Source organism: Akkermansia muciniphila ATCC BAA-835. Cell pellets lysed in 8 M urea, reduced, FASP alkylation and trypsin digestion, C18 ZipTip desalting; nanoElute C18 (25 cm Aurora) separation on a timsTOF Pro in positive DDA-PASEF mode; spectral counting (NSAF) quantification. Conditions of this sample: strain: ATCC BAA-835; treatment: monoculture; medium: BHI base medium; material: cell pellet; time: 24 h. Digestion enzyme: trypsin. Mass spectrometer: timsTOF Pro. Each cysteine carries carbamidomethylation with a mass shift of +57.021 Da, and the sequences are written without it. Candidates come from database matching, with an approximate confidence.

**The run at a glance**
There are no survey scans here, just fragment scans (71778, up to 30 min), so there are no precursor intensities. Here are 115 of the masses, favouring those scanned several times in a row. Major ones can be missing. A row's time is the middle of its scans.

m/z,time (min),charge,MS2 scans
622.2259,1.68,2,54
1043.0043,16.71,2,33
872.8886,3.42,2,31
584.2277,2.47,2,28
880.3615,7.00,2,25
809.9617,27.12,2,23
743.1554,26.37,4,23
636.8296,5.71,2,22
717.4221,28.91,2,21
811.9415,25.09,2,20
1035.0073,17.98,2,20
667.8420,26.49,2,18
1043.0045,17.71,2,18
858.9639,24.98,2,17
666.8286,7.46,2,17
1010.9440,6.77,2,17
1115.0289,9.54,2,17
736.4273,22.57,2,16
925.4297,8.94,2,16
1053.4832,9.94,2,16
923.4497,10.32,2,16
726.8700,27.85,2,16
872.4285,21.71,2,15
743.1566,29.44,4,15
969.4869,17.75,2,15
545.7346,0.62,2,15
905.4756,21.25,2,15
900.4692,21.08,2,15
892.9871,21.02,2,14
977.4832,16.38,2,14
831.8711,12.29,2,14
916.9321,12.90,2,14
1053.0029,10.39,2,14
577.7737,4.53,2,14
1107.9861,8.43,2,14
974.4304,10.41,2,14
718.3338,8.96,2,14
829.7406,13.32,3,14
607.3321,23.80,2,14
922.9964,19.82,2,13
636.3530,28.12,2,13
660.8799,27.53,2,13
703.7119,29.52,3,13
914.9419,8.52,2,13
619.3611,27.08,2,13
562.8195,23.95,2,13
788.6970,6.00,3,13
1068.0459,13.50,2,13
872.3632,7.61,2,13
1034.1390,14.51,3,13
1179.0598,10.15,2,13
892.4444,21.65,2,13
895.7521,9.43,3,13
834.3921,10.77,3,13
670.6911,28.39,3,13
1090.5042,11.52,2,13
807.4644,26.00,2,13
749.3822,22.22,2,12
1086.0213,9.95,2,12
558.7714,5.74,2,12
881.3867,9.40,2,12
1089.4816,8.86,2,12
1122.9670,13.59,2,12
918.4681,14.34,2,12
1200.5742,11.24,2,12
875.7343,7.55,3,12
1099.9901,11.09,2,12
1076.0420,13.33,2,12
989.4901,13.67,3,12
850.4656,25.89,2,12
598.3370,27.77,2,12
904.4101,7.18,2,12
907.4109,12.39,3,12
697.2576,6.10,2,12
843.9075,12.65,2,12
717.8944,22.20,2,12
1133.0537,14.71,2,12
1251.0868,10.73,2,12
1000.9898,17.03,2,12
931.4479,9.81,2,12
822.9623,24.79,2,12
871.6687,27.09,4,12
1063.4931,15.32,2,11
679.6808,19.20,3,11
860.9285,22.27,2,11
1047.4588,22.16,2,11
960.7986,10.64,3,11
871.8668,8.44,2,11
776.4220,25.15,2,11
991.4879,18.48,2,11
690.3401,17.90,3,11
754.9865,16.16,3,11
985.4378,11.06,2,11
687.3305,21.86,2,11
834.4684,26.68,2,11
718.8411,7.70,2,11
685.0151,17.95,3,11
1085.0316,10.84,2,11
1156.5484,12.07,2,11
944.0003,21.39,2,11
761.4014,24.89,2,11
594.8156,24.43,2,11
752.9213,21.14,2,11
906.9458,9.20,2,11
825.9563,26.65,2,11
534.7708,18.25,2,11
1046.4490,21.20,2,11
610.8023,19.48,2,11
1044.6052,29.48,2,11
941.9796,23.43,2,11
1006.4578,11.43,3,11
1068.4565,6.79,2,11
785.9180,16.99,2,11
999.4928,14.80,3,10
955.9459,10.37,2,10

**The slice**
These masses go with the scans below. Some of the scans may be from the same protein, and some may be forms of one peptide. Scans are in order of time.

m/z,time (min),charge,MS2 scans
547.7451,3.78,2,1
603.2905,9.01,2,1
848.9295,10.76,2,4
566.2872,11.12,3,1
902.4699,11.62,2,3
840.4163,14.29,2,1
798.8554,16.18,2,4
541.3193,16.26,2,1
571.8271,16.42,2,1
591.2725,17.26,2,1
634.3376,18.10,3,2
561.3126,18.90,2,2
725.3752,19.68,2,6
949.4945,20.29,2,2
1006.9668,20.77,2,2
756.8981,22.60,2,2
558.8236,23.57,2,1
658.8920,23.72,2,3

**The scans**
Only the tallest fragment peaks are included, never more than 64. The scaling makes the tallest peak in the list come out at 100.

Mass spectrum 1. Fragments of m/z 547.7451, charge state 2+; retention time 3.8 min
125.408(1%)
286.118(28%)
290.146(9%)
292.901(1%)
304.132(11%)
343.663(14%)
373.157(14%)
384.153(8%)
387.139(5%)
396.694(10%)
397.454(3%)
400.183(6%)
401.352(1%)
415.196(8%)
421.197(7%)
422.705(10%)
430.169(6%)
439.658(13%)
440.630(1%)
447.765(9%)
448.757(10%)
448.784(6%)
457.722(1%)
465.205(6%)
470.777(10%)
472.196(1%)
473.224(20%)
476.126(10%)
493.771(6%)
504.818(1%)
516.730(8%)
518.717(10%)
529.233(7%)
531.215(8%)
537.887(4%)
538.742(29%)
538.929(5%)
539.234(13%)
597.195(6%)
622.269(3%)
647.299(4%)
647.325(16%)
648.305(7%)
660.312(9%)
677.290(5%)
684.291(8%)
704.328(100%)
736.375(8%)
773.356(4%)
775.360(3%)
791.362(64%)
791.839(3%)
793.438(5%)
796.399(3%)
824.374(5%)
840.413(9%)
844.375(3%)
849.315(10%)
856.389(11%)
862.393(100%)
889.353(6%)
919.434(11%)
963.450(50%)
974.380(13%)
Assigned peaks: y2 at 290.146, y5 at 647.299, y6 at 704.328, y7 at 791.362, y8 at 862.393, y9 at 963.450, b3 at 304.132, b7 at 677.290, y4-NH3 at 529.233, y6-H2O++ at 343.663, y7-H2O at 773.356, y8-H2O at 844.375, y8-H2O++ at 422.705, y9-H2O++ at 473.224, b3-H2O at 286.118, b4-H2O at 373.157, b5-H2O at 430.169, b6-H2O at 531.215, precursor-H2O++ at 538.742, precursor-NH3++ at 539.234, internal-GTQQ at 415.196
Shortlist: {"MTASGTQQDR": "almost certain, 99%"}
Source protein: Alpha-2-macroglobulin domain protein (Amuc_1565, B2ULJ9)

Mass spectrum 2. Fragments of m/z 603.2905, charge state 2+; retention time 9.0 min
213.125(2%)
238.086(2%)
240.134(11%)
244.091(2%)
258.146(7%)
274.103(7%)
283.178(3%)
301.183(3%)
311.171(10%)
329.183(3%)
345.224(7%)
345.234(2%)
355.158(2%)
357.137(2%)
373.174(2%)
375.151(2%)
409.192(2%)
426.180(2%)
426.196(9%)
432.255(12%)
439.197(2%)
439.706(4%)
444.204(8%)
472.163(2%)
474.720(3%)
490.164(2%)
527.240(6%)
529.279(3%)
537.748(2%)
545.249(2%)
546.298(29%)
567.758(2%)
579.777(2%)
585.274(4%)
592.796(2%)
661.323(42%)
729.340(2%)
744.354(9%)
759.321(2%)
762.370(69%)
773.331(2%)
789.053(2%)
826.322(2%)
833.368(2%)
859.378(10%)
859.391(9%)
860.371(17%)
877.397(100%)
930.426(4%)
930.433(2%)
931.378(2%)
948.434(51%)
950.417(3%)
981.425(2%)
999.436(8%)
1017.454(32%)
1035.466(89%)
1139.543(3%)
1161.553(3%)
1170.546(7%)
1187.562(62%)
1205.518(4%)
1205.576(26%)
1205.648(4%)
Assigned peaks: y3 at 345.224, y4 at 432.255, y5 at 546.298, y6 at 661.323, y7 at 762.370, y8 at 877.397, y9 at 948.434, y9++ at 474.720, y10 at 1035.466, b3 at 258.146, b4 at 329.183, b5 at 444.204, b6 at 545.249, y7-H2O at 744.354, y7-NH3++ at 373.174, y8-H2O at 859.391, y8-NH3 at 860.371, y9-H2O at 930.426, y10-H2O at 1017.454, b3-H2O at 240.134, b4-H2O at 311.171, b5-H2O at 426.196, b6-H2O at 527.240, precursor at 1205.576, internal-SAD at 274.103, internal-SADT at 375.151
Shortlist: {"GLSADTDNSAVR": "almost certain, 99%"}
Source protein: Alpha-2-macroglobulin domain protein (Amuc_1565, B2ULJ9)

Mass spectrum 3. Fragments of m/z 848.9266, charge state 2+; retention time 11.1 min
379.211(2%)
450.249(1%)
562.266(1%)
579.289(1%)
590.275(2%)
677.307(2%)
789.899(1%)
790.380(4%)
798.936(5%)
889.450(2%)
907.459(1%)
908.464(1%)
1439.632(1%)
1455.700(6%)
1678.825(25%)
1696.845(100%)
Assigned peaks: y5 at 590.275, y6 at 677.307, y7 at 790.380, y8 at 889.450, y14 at 1455.700, b3 at 379.211, b4 at 450.249, b5 at 579.289, b9 at 907.459, b5-NH3 at 562.266, precursor at 1696.845
Shortlist: {"QLHAESAAVLSGEQEK": "highly likely, 90%"}
Source protein: Alpha-2-macroglobulin domain protein (Amuc_1565, B2ULJ9)

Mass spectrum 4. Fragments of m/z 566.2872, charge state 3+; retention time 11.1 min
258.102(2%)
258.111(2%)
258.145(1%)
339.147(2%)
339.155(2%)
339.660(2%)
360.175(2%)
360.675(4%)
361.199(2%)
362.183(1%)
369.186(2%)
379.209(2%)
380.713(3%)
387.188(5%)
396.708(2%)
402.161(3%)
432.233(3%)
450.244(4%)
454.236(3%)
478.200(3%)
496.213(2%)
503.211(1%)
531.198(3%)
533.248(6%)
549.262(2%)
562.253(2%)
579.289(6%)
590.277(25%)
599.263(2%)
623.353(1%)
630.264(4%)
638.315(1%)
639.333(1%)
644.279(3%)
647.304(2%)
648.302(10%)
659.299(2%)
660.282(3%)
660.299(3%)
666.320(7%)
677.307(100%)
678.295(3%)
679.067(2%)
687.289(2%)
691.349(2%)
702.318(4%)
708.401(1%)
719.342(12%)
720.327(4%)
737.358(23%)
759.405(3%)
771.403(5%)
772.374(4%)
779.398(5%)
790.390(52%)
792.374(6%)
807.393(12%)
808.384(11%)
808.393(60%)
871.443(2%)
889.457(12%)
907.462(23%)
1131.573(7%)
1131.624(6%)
Same neutral mass as scan 3, at another charge and at about the same time. The peaks in common include scan 3's b3, b4, b5, b9, y5, y6, y7 and y8.
Assigned peaks: y4 at 533.248, y5 at 590.277, y6 at 677.307, y6++ at 339.155, y7 at 790.390, y8 at 889.457, b3 at 379.209, b4 at 450.244, b5 at 579.289, b6 at 666.320, b7 at 737.358, b7++ at 369.186, b8 at 808.393, b9 at 907.462, b9++ at 454.236, y2-H2O at 258.145, y3-NH3 at 387.188, y6-H2O at 659.299, y6-NH3 at 660.282, y7-H2O at 772.374, y8-H2O at 871.443, b3-H2O at 361.199, b3-NH3 at 362.183, b4-H2O at 432.233, b5-NH3 at 562.253, b6-H2O at 648.302, b7-H2O at 719.342, b7-NH3 at 720.327, b7-H2O++ at 360.175, b13-H2O++ at 638.315, internal-SGEQ at 402.161
Shortlist: {"QLHAESAAVLSGEQEK": "almost certain, 99%"}
Source protein: Alpha-2-macroglobulin domain protein (Amuc_1565, B2ULJ9)

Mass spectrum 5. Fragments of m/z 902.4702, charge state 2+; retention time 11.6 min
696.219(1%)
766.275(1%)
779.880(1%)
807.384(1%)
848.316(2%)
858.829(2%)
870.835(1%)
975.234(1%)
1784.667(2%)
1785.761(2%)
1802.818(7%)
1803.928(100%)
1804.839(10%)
Assigned peaks: b14++ at 779.880, precursor at 1803.928
Shortlist: {"SQYRPGEQGNVTIQVK": "about even, 60%"}
Source protein: Alpha-2-macroglobulin domain protein (Amuc_1565, B2ULJ9), if the peptide is right

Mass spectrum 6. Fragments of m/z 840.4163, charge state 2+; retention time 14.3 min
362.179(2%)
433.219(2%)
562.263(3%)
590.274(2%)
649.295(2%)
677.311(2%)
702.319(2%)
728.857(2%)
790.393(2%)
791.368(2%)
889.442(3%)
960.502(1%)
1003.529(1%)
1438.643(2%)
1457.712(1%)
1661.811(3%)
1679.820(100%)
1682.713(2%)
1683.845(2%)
Relative to scan 3, the neutral mass is about 17.02 Da lighter. The peaks in common include that scan's y5, y6 and y7. Moved by the same mass: that scan's b4 to 433.219, b5 to 562.263.
Assigned peaks: y5 at 590.274, y6 at 677.311, y7 at 790.393, y9 at 960.502, b3 at 362.179, b4 at 433.219, b5 at 562.263, b6 at 649.295, b8 at 791.368, b10 at 1003.529, b7-H2O at 702.319, precursor at 1679.820
Shortlist: {"[Gln->pyro-Glu]-QLHAESAAVLSGEQEK": "almost certain, 99%"}
Source protein: Alpha-2-macroglobulin domain protein (Amuc_1565, B2ULJ9)

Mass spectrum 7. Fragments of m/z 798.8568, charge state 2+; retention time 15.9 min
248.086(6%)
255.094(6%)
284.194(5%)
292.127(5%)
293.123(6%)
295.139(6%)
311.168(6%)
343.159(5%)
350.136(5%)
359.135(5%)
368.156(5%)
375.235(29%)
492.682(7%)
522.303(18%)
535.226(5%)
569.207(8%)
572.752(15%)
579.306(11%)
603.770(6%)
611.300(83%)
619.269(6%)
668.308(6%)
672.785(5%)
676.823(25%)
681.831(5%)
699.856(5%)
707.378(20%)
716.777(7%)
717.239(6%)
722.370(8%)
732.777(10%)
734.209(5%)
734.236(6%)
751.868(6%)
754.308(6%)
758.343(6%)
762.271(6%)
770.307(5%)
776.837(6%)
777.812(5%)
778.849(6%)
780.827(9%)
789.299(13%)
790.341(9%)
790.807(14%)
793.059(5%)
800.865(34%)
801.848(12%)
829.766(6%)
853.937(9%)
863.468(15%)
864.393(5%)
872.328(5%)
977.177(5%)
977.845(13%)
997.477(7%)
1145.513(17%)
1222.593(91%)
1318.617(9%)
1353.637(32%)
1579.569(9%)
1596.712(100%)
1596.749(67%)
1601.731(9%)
Assigned peaks: y3 at 375.235, y4 at 522.303, y6 at 707.378, y8 at 863.468, y11++ at 611.300, y12++ at 676.823, b6 at 734.236, y11-CH4SO++ at 579.306, y12-NH3++ at 668.308, b5-H2O at 569.207, b8-H2O at 872.328, precursor-NH3++ at 790.341, precursor at 1596.712, internal-PNM[Oxidation] at 359.135
Shortlist: {"EDMPNM[Oxidation]GVNAFTVR": "highly likely, 90%"}
Source protein: Alpha-2-macroglobulin domain protein (Amuc_1565, B2ULJ9)

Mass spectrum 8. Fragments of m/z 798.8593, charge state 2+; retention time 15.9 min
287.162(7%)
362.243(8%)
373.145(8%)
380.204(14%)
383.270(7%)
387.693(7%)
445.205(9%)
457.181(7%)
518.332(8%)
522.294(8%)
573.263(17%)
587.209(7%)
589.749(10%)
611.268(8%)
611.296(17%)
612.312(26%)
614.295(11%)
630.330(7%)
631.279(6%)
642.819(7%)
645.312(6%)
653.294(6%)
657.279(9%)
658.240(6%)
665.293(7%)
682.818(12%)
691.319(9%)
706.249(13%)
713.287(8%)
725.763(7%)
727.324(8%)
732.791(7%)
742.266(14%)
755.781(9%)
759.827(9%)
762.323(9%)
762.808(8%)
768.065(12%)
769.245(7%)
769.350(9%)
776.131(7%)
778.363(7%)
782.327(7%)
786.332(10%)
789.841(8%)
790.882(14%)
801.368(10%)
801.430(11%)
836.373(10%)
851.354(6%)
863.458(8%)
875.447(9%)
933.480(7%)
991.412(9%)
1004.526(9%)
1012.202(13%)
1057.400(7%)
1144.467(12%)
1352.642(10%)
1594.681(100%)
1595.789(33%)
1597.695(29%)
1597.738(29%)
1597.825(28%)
Same precursor as scan 7 and at about the same time. Shared peaks include scan 7's y4, y8 and y11++.
Assigned peaks: y4 at 522.294, y8 at 863.458, y11++ at 611.296, y12 at 1352.642, b5 at 587.209, b10-H2O at 1057.400, precursor-H2O++ at 789.841
Shortlist: {"EDMPNM[Oxidation]GVNAFTVR": "highly likely, 90%"}
Source protein: Alpha-2-macroglobulin domain protein (Amuc_1565, B2ULJ9)

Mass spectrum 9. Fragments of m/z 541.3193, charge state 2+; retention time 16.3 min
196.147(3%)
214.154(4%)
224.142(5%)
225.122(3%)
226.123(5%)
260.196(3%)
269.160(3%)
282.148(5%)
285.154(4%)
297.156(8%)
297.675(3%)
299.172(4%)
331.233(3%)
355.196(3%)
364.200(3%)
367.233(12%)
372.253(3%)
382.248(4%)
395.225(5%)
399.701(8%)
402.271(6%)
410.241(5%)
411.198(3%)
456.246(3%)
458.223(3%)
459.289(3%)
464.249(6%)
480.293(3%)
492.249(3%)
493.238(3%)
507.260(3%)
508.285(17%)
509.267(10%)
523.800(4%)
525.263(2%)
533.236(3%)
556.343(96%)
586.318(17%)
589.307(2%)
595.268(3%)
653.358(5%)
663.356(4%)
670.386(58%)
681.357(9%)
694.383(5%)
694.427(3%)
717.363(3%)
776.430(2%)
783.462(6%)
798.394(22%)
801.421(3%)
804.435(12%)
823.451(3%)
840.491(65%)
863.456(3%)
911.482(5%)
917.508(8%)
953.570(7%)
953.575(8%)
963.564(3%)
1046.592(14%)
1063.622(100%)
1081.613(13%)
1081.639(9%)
Assigned peaks: y2 at 260.196, y3 at 331.233, y4 at 402.271, y5 at 459.289, y6 at 556.343, y7 at 670.386, y8 at 783.462, y9 at 840.491, y10 at 953.575, b3 at 299.172, y7-NH3 at 653.358, b2-H2O at 224.142, b2-NH3 at 225.122, b3-NH3 at 282.148, b4-NH3 at 395.225, b5-H2O at 508.285, b5-NH3 at 509.267, b9-H2O at 804.435, b10-H2O at 917.508, a2 at 214.154, precursor at 1081.639, internal-GLN at 285.154, internal-PGAA at 297.156, internal-PGAAL at 410.241
Shortlist: {"QLGLNPGAALK": "almost certain, 99%"}
Source protein: Alpha-2-macroglobulin domain protein (Amuc_1565, B2ULJ9)

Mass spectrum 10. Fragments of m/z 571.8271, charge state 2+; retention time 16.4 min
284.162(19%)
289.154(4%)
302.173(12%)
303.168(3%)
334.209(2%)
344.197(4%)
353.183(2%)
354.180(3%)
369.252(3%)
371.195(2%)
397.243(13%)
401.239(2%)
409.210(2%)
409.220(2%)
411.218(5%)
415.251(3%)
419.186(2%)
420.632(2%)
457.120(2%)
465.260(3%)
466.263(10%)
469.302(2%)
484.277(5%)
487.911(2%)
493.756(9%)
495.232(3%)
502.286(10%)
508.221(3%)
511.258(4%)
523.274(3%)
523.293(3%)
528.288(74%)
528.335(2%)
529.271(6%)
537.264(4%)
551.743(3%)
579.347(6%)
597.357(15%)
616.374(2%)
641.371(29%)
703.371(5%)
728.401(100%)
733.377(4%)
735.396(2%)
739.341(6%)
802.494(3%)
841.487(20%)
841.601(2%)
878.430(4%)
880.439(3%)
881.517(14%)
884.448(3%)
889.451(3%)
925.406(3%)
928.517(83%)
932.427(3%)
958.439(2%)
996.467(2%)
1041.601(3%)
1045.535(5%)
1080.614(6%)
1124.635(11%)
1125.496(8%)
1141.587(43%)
Assigned peaks: y4 at 528.288, y5 at 641.371, y6 at 728.401, y7 at 841.487, y8 at 928.517, y9 at 1041.601, b3 at 302.173, b4 at 415.251, b5 at 502.286, y4-NH3 at 511.258, b3-H2O at 284.162, b4-H2O at 397.243, b5-H2O at 484.277, b6-H2O at 597.357, internal-LSIS at 401.239
Shortlist: {"TLSISLPQQR": "almost certain, 99%"}
Source protein: Alpha-2-macroglobulin domain protein (Amuc_1565, B2ULJ9)

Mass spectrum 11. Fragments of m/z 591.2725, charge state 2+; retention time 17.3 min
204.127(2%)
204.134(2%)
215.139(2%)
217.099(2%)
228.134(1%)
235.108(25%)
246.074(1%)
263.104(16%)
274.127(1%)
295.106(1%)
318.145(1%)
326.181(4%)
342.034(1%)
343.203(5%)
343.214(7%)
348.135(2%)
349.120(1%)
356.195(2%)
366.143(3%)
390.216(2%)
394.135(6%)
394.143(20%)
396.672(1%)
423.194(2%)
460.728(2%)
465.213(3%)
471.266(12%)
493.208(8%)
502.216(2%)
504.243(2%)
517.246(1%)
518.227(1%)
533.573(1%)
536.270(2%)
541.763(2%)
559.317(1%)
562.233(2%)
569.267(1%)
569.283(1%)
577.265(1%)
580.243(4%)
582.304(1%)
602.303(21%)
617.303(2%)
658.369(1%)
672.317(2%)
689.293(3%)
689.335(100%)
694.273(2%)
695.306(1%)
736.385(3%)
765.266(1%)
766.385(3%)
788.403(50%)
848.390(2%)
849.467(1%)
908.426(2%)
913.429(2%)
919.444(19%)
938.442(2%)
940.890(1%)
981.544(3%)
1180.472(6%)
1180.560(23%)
Assigned peaks: y3 at 343.214, y4 at 471.266, y5 at 602.303, y6 at 689.335, y7 at 788.403, y8 at 919.444, b2 at 263.104, b3 at 394.143, b4 at 493.208, b5 at 580.243, y3-NH3 at 326.181, y6-NH3 at 672.317, b5-H2O at 562.233, a2 at 235.108, a3 at 366.143, a4 at 465.213, internal-MVS at 318.145
Shortlist: {"DFMVSMQAPR": "almost certain, 99%"}
Source protein: Alpha-2-macroglobulin domain protein (Amuc_1565, B2ULJ9)

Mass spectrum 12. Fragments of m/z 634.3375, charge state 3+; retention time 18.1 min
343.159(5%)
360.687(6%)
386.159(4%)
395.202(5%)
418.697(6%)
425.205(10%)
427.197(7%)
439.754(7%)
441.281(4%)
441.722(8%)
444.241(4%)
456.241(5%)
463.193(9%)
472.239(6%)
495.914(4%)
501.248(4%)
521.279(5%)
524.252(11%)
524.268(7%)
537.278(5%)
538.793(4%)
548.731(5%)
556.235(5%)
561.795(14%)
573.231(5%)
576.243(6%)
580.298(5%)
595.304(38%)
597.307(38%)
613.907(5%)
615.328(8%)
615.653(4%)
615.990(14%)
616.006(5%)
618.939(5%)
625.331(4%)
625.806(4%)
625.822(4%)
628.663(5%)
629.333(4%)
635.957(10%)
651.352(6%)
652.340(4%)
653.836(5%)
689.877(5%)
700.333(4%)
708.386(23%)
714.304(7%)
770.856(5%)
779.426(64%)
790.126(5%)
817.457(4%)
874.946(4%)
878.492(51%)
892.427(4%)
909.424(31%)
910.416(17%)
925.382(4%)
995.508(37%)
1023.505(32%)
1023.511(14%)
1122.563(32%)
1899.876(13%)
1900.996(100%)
Assigned peaks: y3 at 425.205, y4 at 524.268, y5 at 595.304, y6 at 708.386, y7 at 779.426, y8 at 878.492, y8++ at 439.754, y12++ at 625.822, y18+++ at 615.328, b7 at 651.352, b9++ at 427.197, b10 at 910.416, b11 at 1023.511, b12 at 1122.563, b12++ at 561.795, b13++ at 597.307, b8-H2O++ at 360.687, b9-NH3++ at 418.697, b10-H2O at 892.427, a11 at 995.508, precursor-NH3+++ at 628.663, precursor at 1900.996
Shortlist: {"GPDGKPVSN[Deamidated]GIVALAVYDK": "highly likely, 85%"}
Source protein: Alpha-2-macroglobulin domain protein (Amuc_1565, B2ULJ9)

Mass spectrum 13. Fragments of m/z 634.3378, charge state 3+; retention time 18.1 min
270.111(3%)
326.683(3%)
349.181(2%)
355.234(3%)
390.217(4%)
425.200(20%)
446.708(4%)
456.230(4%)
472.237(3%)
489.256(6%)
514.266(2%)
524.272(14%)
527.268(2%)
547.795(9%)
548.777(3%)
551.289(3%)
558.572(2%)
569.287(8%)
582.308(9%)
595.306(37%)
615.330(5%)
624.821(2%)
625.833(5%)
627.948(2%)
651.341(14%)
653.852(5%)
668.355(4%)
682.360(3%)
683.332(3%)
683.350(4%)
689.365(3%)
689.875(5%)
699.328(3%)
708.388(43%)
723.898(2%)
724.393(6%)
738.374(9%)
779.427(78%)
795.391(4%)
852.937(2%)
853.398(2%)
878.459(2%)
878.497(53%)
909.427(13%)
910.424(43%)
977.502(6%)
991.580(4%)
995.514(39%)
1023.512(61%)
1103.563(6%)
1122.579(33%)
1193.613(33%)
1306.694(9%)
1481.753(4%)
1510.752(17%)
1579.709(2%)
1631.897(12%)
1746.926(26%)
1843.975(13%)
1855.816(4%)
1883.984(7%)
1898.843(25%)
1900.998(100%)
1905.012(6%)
Same precursor as scan 12 and at about the same time. Shared peaks include scan 12's y3, y4, y5, y6, y7, y8, y12++ and y18+++.
Assigned peaks: y3 at 425.200, y4 at 524.272, y5 at 595.306, y6 at 708.388, y7 at 779.427, y7++ at 390.217, y8 at 878.497, y9 at 991.580, y12++ at 625.833, y14++ at 723.898, y16 at 1631.897, y17 at 1746.926, y18 at 1843.975, y18+++ at 615.330, b3 at 270.111, b7 at 651.341, b8 at 738.374, b9 at 853.398, b10 at 910.424, b11 at 1023.512, b12 at 1122.579, b13 at 1193.613, b14 at 1306.694, b14++ at 653.852, b15++ at 689.365, b10-H2O++ at 446.708, a11 at 995.514, precursor at 1900.998, internal-VALA at 355.234
Shortlist: {"GPDGKPVSN[Deamidated]GIVALAVYDK": "almost certain, 99%"}
Source protein: Alpha-2-macroglobulin domain protein (Amuc_1565, B2ULJ9)

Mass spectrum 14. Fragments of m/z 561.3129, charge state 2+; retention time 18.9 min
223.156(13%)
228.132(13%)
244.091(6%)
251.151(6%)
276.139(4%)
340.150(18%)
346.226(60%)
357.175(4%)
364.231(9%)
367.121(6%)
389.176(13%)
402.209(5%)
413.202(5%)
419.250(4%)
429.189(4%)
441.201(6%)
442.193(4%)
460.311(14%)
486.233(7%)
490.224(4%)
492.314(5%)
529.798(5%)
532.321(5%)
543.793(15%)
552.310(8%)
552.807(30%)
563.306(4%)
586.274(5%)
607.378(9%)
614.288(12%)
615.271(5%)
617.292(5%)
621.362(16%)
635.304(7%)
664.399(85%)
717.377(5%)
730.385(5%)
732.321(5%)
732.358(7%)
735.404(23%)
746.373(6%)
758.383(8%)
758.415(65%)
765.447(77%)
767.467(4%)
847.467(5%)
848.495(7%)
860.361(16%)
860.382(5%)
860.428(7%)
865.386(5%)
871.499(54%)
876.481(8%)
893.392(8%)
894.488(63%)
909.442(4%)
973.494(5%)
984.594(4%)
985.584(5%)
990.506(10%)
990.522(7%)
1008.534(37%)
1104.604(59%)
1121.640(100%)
Assigned peaks: y4 at 460.311, y5 at 607.378, y6 at 664.399, y7 at 765.447, y8 at 894.488, y9 at 1008.534, b2 at 228.132, b3 at 357.175, y8-H2O at 876.481, y9-H2O at 990.522, b3-NH3 at 340.150, precursor-H2O++ at 552.310
Shortlist: {"LNETGFLSLK": "almost certain, 99%"}
Source protein: Alpha-2-macroglobulin domain protein (Amuc_1565, B2ULJ9)

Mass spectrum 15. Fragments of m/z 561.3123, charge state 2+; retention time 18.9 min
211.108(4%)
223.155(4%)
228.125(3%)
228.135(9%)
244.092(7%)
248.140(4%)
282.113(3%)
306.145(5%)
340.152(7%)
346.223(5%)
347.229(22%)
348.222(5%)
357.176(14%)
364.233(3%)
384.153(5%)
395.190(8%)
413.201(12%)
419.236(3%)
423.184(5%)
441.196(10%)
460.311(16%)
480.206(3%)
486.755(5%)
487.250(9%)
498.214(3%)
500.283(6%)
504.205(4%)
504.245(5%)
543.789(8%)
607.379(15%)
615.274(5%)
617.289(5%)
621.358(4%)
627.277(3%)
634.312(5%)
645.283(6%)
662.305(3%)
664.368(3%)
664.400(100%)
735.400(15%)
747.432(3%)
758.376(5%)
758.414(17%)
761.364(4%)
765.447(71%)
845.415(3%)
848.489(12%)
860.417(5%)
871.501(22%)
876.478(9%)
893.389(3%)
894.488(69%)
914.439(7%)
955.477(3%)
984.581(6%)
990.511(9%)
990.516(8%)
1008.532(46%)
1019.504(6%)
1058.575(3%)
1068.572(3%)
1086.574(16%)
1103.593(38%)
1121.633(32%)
The same precursor as scan 14 and at about the same time. The peaks in common include that scan's b2, b3, y4, y5, y6, y7, y8 and y9.
Assigned peaks: y3 at 347.229, y4 at 460.311, y5 at 607.379, y6 at 664.400, y7 at 765.447, y8 at 894.488, y9 at 1008.532, b2 at 228.135, b3 at 357.176, y7-H2O at 747.432, y8-H2O at 876.478, y9-H2O at 990.516, b2-NH3 at 211.108, b3-NH3 at 340.152, b4-NH3 at 441.196, b5-NH3 at 498.214, b6-NH3 at 645.283, b7-NH3 at 758.376, internal-NE at 244.092, internal-TGF at 306.145
Shortlist: {"LNETGFLSLK": "almost certain, 99%"}
Source protein: Alpha-2-macroglobulin domain protein (Amuc_1565, B2ULJ9)

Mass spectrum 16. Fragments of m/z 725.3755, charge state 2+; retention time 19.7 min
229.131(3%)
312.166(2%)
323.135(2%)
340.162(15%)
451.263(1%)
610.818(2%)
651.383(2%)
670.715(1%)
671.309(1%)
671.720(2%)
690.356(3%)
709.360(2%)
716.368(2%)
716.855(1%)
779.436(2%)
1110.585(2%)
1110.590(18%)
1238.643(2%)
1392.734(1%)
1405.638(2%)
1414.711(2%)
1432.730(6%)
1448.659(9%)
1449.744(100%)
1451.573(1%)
Assigned peaks: y3 at 451.263, y5 at 651.383, y6 at 779.436, y9 at 1110.590, y10 at 1238.643, y12 at 1392.734, b4 at 340.162, b7 at 671.309, y10-H2O++ at 610.818, b4-NH3 at 323.135, a4 at 312.166, precursor-H2O++ at 716.368, precursor-NH3++ at 716.855, precursor at 1449.744
Shortlist: {"GPGQPSFQSLLYR": "almost certain, 99%"}
Source protein: Alpha-2-macroglobulin domain protein (Amuc_1565, B2ULJ9)

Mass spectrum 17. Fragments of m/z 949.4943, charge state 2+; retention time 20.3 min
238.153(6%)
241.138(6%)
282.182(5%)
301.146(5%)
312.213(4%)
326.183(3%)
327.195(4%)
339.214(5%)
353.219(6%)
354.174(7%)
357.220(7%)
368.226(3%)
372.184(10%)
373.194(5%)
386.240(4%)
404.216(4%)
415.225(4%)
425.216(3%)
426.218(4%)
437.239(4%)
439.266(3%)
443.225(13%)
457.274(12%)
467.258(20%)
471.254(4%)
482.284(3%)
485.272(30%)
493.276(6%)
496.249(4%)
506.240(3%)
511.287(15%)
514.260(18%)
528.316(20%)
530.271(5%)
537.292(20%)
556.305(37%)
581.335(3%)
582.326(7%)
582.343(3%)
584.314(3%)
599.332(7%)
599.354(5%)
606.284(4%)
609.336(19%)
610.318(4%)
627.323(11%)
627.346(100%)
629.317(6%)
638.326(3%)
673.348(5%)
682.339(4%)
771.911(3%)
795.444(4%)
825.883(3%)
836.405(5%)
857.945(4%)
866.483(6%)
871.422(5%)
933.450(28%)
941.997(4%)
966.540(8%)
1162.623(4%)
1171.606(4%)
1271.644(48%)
Assigned peaks: y4 at 404.216, y6 at 606.284, y8 at 836.405, y9 at 933.450, y13 at 1271.644, b4 at 357.220, b6 at 485.272, b7 at 556.305, b8 at 627.346, b10 at 795.444, b11 at 866.483, y13-H2O++ at 627.323, b3-H2O at 238.153, b6-H2O at 467.258, b8-H2O at 609.336, a6 at 457.274, a7 at 528.316, a8 at 599.354
Shortlist: {"ALATGAAAPAAVPVMAMAADK": "almost certain, 99%"}
Source protein: Alpha-2-macroglobulin domain protein (Amuc_1565, B2ULJ9)

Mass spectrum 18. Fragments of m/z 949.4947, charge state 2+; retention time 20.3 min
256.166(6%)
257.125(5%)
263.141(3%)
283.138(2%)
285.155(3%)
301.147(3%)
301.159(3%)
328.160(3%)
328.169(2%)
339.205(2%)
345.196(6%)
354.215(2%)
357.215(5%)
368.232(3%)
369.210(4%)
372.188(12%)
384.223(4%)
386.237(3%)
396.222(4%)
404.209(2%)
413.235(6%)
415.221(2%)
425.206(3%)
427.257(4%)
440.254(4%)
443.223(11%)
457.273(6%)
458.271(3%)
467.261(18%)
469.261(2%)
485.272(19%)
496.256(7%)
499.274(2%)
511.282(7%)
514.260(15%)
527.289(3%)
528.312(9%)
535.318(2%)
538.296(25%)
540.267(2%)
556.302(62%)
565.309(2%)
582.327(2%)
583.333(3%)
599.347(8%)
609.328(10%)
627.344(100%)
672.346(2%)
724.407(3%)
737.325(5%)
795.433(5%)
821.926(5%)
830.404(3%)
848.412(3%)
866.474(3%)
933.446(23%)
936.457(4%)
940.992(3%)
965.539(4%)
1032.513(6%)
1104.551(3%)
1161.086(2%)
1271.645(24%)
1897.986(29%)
Same precursor as scan 17 and at about the same time. The peaks in common include that scan's b6, b7, b8, b10, b11, y4, y9 and y13.
Assigned peaks: y4 at 404.209, y7 at 737.325, y9 at 933.446, y10 at 1032.513, y13 at 1271.645, y18++ at 821.926, b3 at 256.166, b4 at 357.215, b6 at 485.272, b7 at 556.302, b8 at 627.344, b9 at 724.407, b10 at 795.433, b11 at 866.474, b12 at 965.539, b4-H2O at 339.205, b5-H2O at 396.222, b6-H2O at 467.261, b7-H2O at 538.296, b8-H2O at 609.328, a6 at 457.273, a7 at 528.312, a8 at 599.347, precursor-NH3++ at 940.992, precursor at 1897.986, internal-ATGA at 301.147, internal-PVM at 328.169
Shortlist: {"ALATGAAAPAAVPVMAMAADK": "almost certain, 99%"}
Source protein: Alpha-2-macroglobulin domain protein (Amuc_1565, B2ULJ9)

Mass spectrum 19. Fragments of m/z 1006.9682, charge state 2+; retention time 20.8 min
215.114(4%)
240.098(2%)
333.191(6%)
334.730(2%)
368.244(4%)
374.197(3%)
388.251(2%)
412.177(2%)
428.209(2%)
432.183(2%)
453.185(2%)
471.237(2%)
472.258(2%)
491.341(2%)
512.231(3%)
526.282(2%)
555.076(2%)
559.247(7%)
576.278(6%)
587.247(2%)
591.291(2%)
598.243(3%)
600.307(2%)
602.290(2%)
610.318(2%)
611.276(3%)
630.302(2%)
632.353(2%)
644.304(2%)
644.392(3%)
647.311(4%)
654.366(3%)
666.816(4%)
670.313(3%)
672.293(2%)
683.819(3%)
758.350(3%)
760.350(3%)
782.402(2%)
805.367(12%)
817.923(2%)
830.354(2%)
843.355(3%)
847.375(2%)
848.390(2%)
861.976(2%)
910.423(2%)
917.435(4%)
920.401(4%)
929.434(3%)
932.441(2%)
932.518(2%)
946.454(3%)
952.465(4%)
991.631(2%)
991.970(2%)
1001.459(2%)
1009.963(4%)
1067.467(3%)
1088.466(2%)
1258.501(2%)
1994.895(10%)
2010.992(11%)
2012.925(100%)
Assigned peaks: y3 at 333.191, y9 at 805.367, y10 at 920.401, y11 at 1067.467, y14++ at 683.819, b6 at 576.278, b7 at 647.311, b9 at 847.375, b10 at 946.454, y7-NH3 at 644.304, b5-NH3 at 412.177, b6-NH3 at 559.247, b8-H2O at 758.350, b9-NH3 at 830.354, b10-NH3 at 929.434, precursor at 2012.925
Shortlist: {"GTVNGFAEAVFDSGADAAASR": "highly likely, 90%"}
Source protein: Alpha-2-macroglobulin domain protein (Amuc_1565, B2ULJ9)

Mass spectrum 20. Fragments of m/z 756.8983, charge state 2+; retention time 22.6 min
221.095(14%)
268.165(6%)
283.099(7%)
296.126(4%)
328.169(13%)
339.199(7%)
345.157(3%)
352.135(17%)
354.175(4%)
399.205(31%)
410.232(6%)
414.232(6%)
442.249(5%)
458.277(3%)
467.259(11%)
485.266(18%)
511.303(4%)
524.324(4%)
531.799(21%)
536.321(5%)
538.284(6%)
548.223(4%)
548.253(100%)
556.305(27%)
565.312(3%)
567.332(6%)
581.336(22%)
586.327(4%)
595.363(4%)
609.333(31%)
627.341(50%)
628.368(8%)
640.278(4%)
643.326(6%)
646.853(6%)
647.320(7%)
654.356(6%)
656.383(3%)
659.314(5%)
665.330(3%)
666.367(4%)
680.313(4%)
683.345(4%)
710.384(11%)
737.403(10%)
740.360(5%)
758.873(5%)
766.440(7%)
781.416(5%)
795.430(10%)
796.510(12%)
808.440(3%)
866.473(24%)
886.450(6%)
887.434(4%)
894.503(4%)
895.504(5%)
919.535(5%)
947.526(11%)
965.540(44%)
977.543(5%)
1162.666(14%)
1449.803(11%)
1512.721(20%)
Compared with scan 17, the neutral mass is about 385.19 Da lighter. Shared peaks include that scan's b6, b7, b8, b10 and b11. Shifted by that mass: that scan's y6 to 221.095 (y2 here), y9 to 548.253 (y5 here), y13 to 886.450 (y9 here).
Assigned peaks: y2 at 221.095, y3 at 352.135, y5 at 548.253, y6 at 647.320, y9 at 886.450, b5 at 414.232, b6 at 485.266, b7 at 556.305, b8 at 627.341, b10 at 795.430, b11 at 866.473, b12 at 965.540, b4-H2O at 339.199, b6-H2O at 467.259, b8-H2O at 609.333, b12-H2O at 947.526, internal-AVP at 268.165, internal-PVM at 328.169, internal-PVMA at 399.205
Shortlist: {"ALATGAAAPAAVPVMAM": "almost certain, 99%"}
Source protein: Alpha-2-macroglobulin domain protein (Amuc_1565, B2ULJ9)

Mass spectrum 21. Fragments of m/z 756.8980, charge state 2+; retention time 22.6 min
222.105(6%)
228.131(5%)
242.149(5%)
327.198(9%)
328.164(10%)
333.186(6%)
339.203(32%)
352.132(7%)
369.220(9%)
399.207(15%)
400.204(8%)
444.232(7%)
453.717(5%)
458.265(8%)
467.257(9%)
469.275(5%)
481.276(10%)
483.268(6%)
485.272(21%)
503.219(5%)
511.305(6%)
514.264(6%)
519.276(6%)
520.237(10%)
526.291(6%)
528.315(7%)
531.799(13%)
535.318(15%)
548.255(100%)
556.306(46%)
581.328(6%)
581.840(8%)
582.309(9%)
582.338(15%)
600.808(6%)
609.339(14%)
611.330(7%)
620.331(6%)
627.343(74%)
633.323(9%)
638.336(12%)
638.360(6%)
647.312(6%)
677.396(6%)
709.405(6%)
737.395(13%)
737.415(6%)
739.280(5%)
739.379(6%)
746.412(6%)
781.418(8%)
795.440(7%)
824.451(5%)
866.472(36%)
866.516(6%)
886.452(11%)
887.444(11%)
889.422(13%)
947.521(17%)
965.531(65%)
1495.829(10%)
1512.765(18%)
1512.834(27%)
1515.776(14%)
The same precursor as scan 20 and at about the same time. The peaks in common include scan 20's b7, b8, b10, b11, b12, y3, y5 and y9.
Assigned peaks: y3 at 352.132, y5 at 548.255, y9 at 886.452, b6 at 485.272, b7 at 556.306, b8 at 627.343, b10 at 795.440, b11 at 866.472, b12 at 965.531, b4-H2O at 339.203, b6-H2O at 467.257, b8-H2O at 609.339, b12-H2O at 947.521, a7 at 528.315, internal-AAV at 242.149, internal-PVMA at 399.207, internal-PAAVPV at 535.318
Shortlist: {"ALATGAAAPAAVPVMAM": "highly likely, 90%"}
Source protein: Alpha-2-macroglobulin domain protein (Amuc_1565, B2ULJ9)

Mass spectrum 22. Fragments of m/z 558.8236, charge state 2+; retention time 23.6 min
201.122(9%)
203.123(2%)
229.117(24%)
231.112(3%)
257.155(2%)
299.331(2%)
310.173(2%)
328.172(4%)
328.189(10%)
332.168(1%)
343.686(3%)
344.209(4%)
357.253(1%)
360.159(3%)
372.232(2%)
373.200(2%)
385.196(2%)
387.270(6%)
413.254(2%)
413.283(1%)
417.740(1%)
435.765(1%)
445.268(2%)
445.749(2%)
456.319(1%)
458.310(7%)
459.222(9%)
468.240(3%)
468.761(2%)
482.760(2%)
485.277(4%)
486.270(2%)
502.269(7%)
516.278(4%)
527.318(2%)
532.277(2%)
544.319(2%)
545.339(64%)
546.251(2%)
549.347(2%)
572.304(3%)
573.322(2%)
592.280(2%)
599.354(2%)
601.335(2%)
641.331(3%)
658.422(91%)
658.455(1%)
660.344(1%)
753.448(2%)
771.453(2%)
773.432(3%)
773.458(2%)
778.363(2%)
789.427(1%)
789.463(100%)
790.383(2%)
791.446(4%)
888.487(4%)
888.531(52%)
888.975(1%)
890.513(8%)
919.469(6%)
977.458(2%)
Assigned peaks: y3 at 387.270, y4 at 458.310, y5 at 545.339, y6 at 658.422, y7 at 789.463, y8 at 888.531, b2 at 229.117, b3 at 328.189, b4 at 459.222, b5 at 572.304, y7-H2O at 771.453, y8-H2O++ at 435.765, b3-H2O at 310.173, b6-H2O at 641.331, a2 at 201.122
Shortlist: {"DIVMLSALVR": "almost certain, 99%"}
Source protein: Alpha-2-macroglobulin domain protein (Amuc_1565, B2ULJ9)

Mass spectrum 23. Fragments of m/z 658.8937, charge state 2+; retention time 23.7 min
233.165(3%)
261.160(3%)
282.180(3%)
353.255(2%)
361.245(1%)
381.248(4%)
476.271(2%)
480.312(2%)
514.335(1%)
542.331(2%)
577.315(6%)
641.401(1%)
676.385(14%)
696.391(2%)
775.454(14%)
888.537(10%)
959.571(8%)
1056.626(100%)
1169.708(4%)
Assigned peaks: y3 at 361.245, y4 at 476.271, y5 at 577.315, y6 at 676.385, y7 at 775.454, y8 at 888.537, y9 at 959.571, y10 at 1056.626, y11 at 1169.708, b2 at 261.160, b5 at 542.331, b6 at 641.401, a2 at 233.165, a5 at 514.335, internal-LPA at 282.180, internal-PALV at 381.248
Shortlist: {"FLPALVVTDTLK": "almost certain, 99%"}
Source protein: Alpha-2-macroglobulin domain protein (Amuc_1565, B2ULJ9)

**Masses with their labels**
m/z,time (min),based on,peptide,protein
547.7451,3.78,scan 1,MTASGTQQDR,Alpha-2-macroglobulin domain protein (B2ULJ9)
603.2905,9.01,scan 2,GLSADTDNSAVR,Alpha-2-macroglobulin domain protein (B2ULJ9)
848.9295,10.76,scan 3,QLHAESAAVLSGEQEK,Alpha-2-macroglobulin domain protein (B2ULJ9)
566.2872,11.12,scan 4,QLHAESAAVLSGEQEK,Alpha-2-macroglobulin domain protein (B2ULJ9)
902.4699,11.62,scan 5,SQYRPGEQGNVTIQVK (uncertain),"Alpha-2-macroglobulin domain protein (B2ULJ9), if the peptide is right"
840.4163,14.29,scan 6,[Gln->pyro-Glu]-QLHAESAAVLSGEQEK,Alpha-2-macroglobulin domain protein (B2ULJ9)
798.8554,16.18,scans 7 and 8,EDMPNM[Oxidation]GVNAFTVR,Alpha-2-macroglobulin domain protein (B2ULJ9)
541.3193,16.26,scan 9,QLGLNPGAALK,Alpha-2-macroglobulin domain protein (B2ULJ9)
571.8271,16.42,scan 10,TLSISLPQQR,Alpha-2-macroglobulin domain protein (B2ULJ9)
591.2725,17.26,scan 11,DFMVSMQAPR,Alpha-2-macroglobulin domain protein (B2ULJ9)
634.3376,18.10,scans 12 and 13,GPDGKPVSN[Deamidated]GIVALAVYDK,Alpha-2-macroglobulin domain protein (B2ULJ9)
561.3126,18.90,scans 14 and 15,LNETGFLSLK,Alpha-2-macroglobulin domain protein (B2ULJ9)
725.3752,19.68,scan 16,GPGQPSFQSLLYR,Alpha-2-macroglobulin domain protein (B2ULJ9)
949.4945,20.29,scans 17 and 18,ALATGAAAPAAVPVMAMAADK,Alpha-2-macroglobulin domain protein (B2ULJ9)
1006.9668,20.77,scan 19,GTVNGFAEAVFDSGADAAASR,Alpha-2-macroglobulin domain protein (B2ULJ9)
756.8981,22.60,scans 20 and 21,ALATGAAAPAAVPVMAM,Alpha-2-macroglobulin domain protein (B2ULJ9)
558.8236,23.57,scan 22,DIVMLSALVR,Alpha-2-macroglobulin domain protein (B2ULJ9)
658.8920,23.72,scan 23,FLPALVVTDTLK,Alpha-2-macroglobulin domain protein (B2ULJ9)

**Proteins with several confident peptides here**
- Scans 1, 2, 3, 4, 6, 7, 8, 9, 10, 11, 12, 13, 14, 15, 16, 17, 18, 19, 20, 21, 22 and 23: 15 peptides of Alpha-2-macroglobulin domain protein (Amuc_1565, B2ULJ9). These scans cover residues 1110-1123, 1168-1186, 1207-1216, 1218-1240, 1251-1292, 1379-1388, 1394-1403, 1435-1446, 1498-1523 and 1564-1586 of its 2125 residues. Scan 5 may belong here too.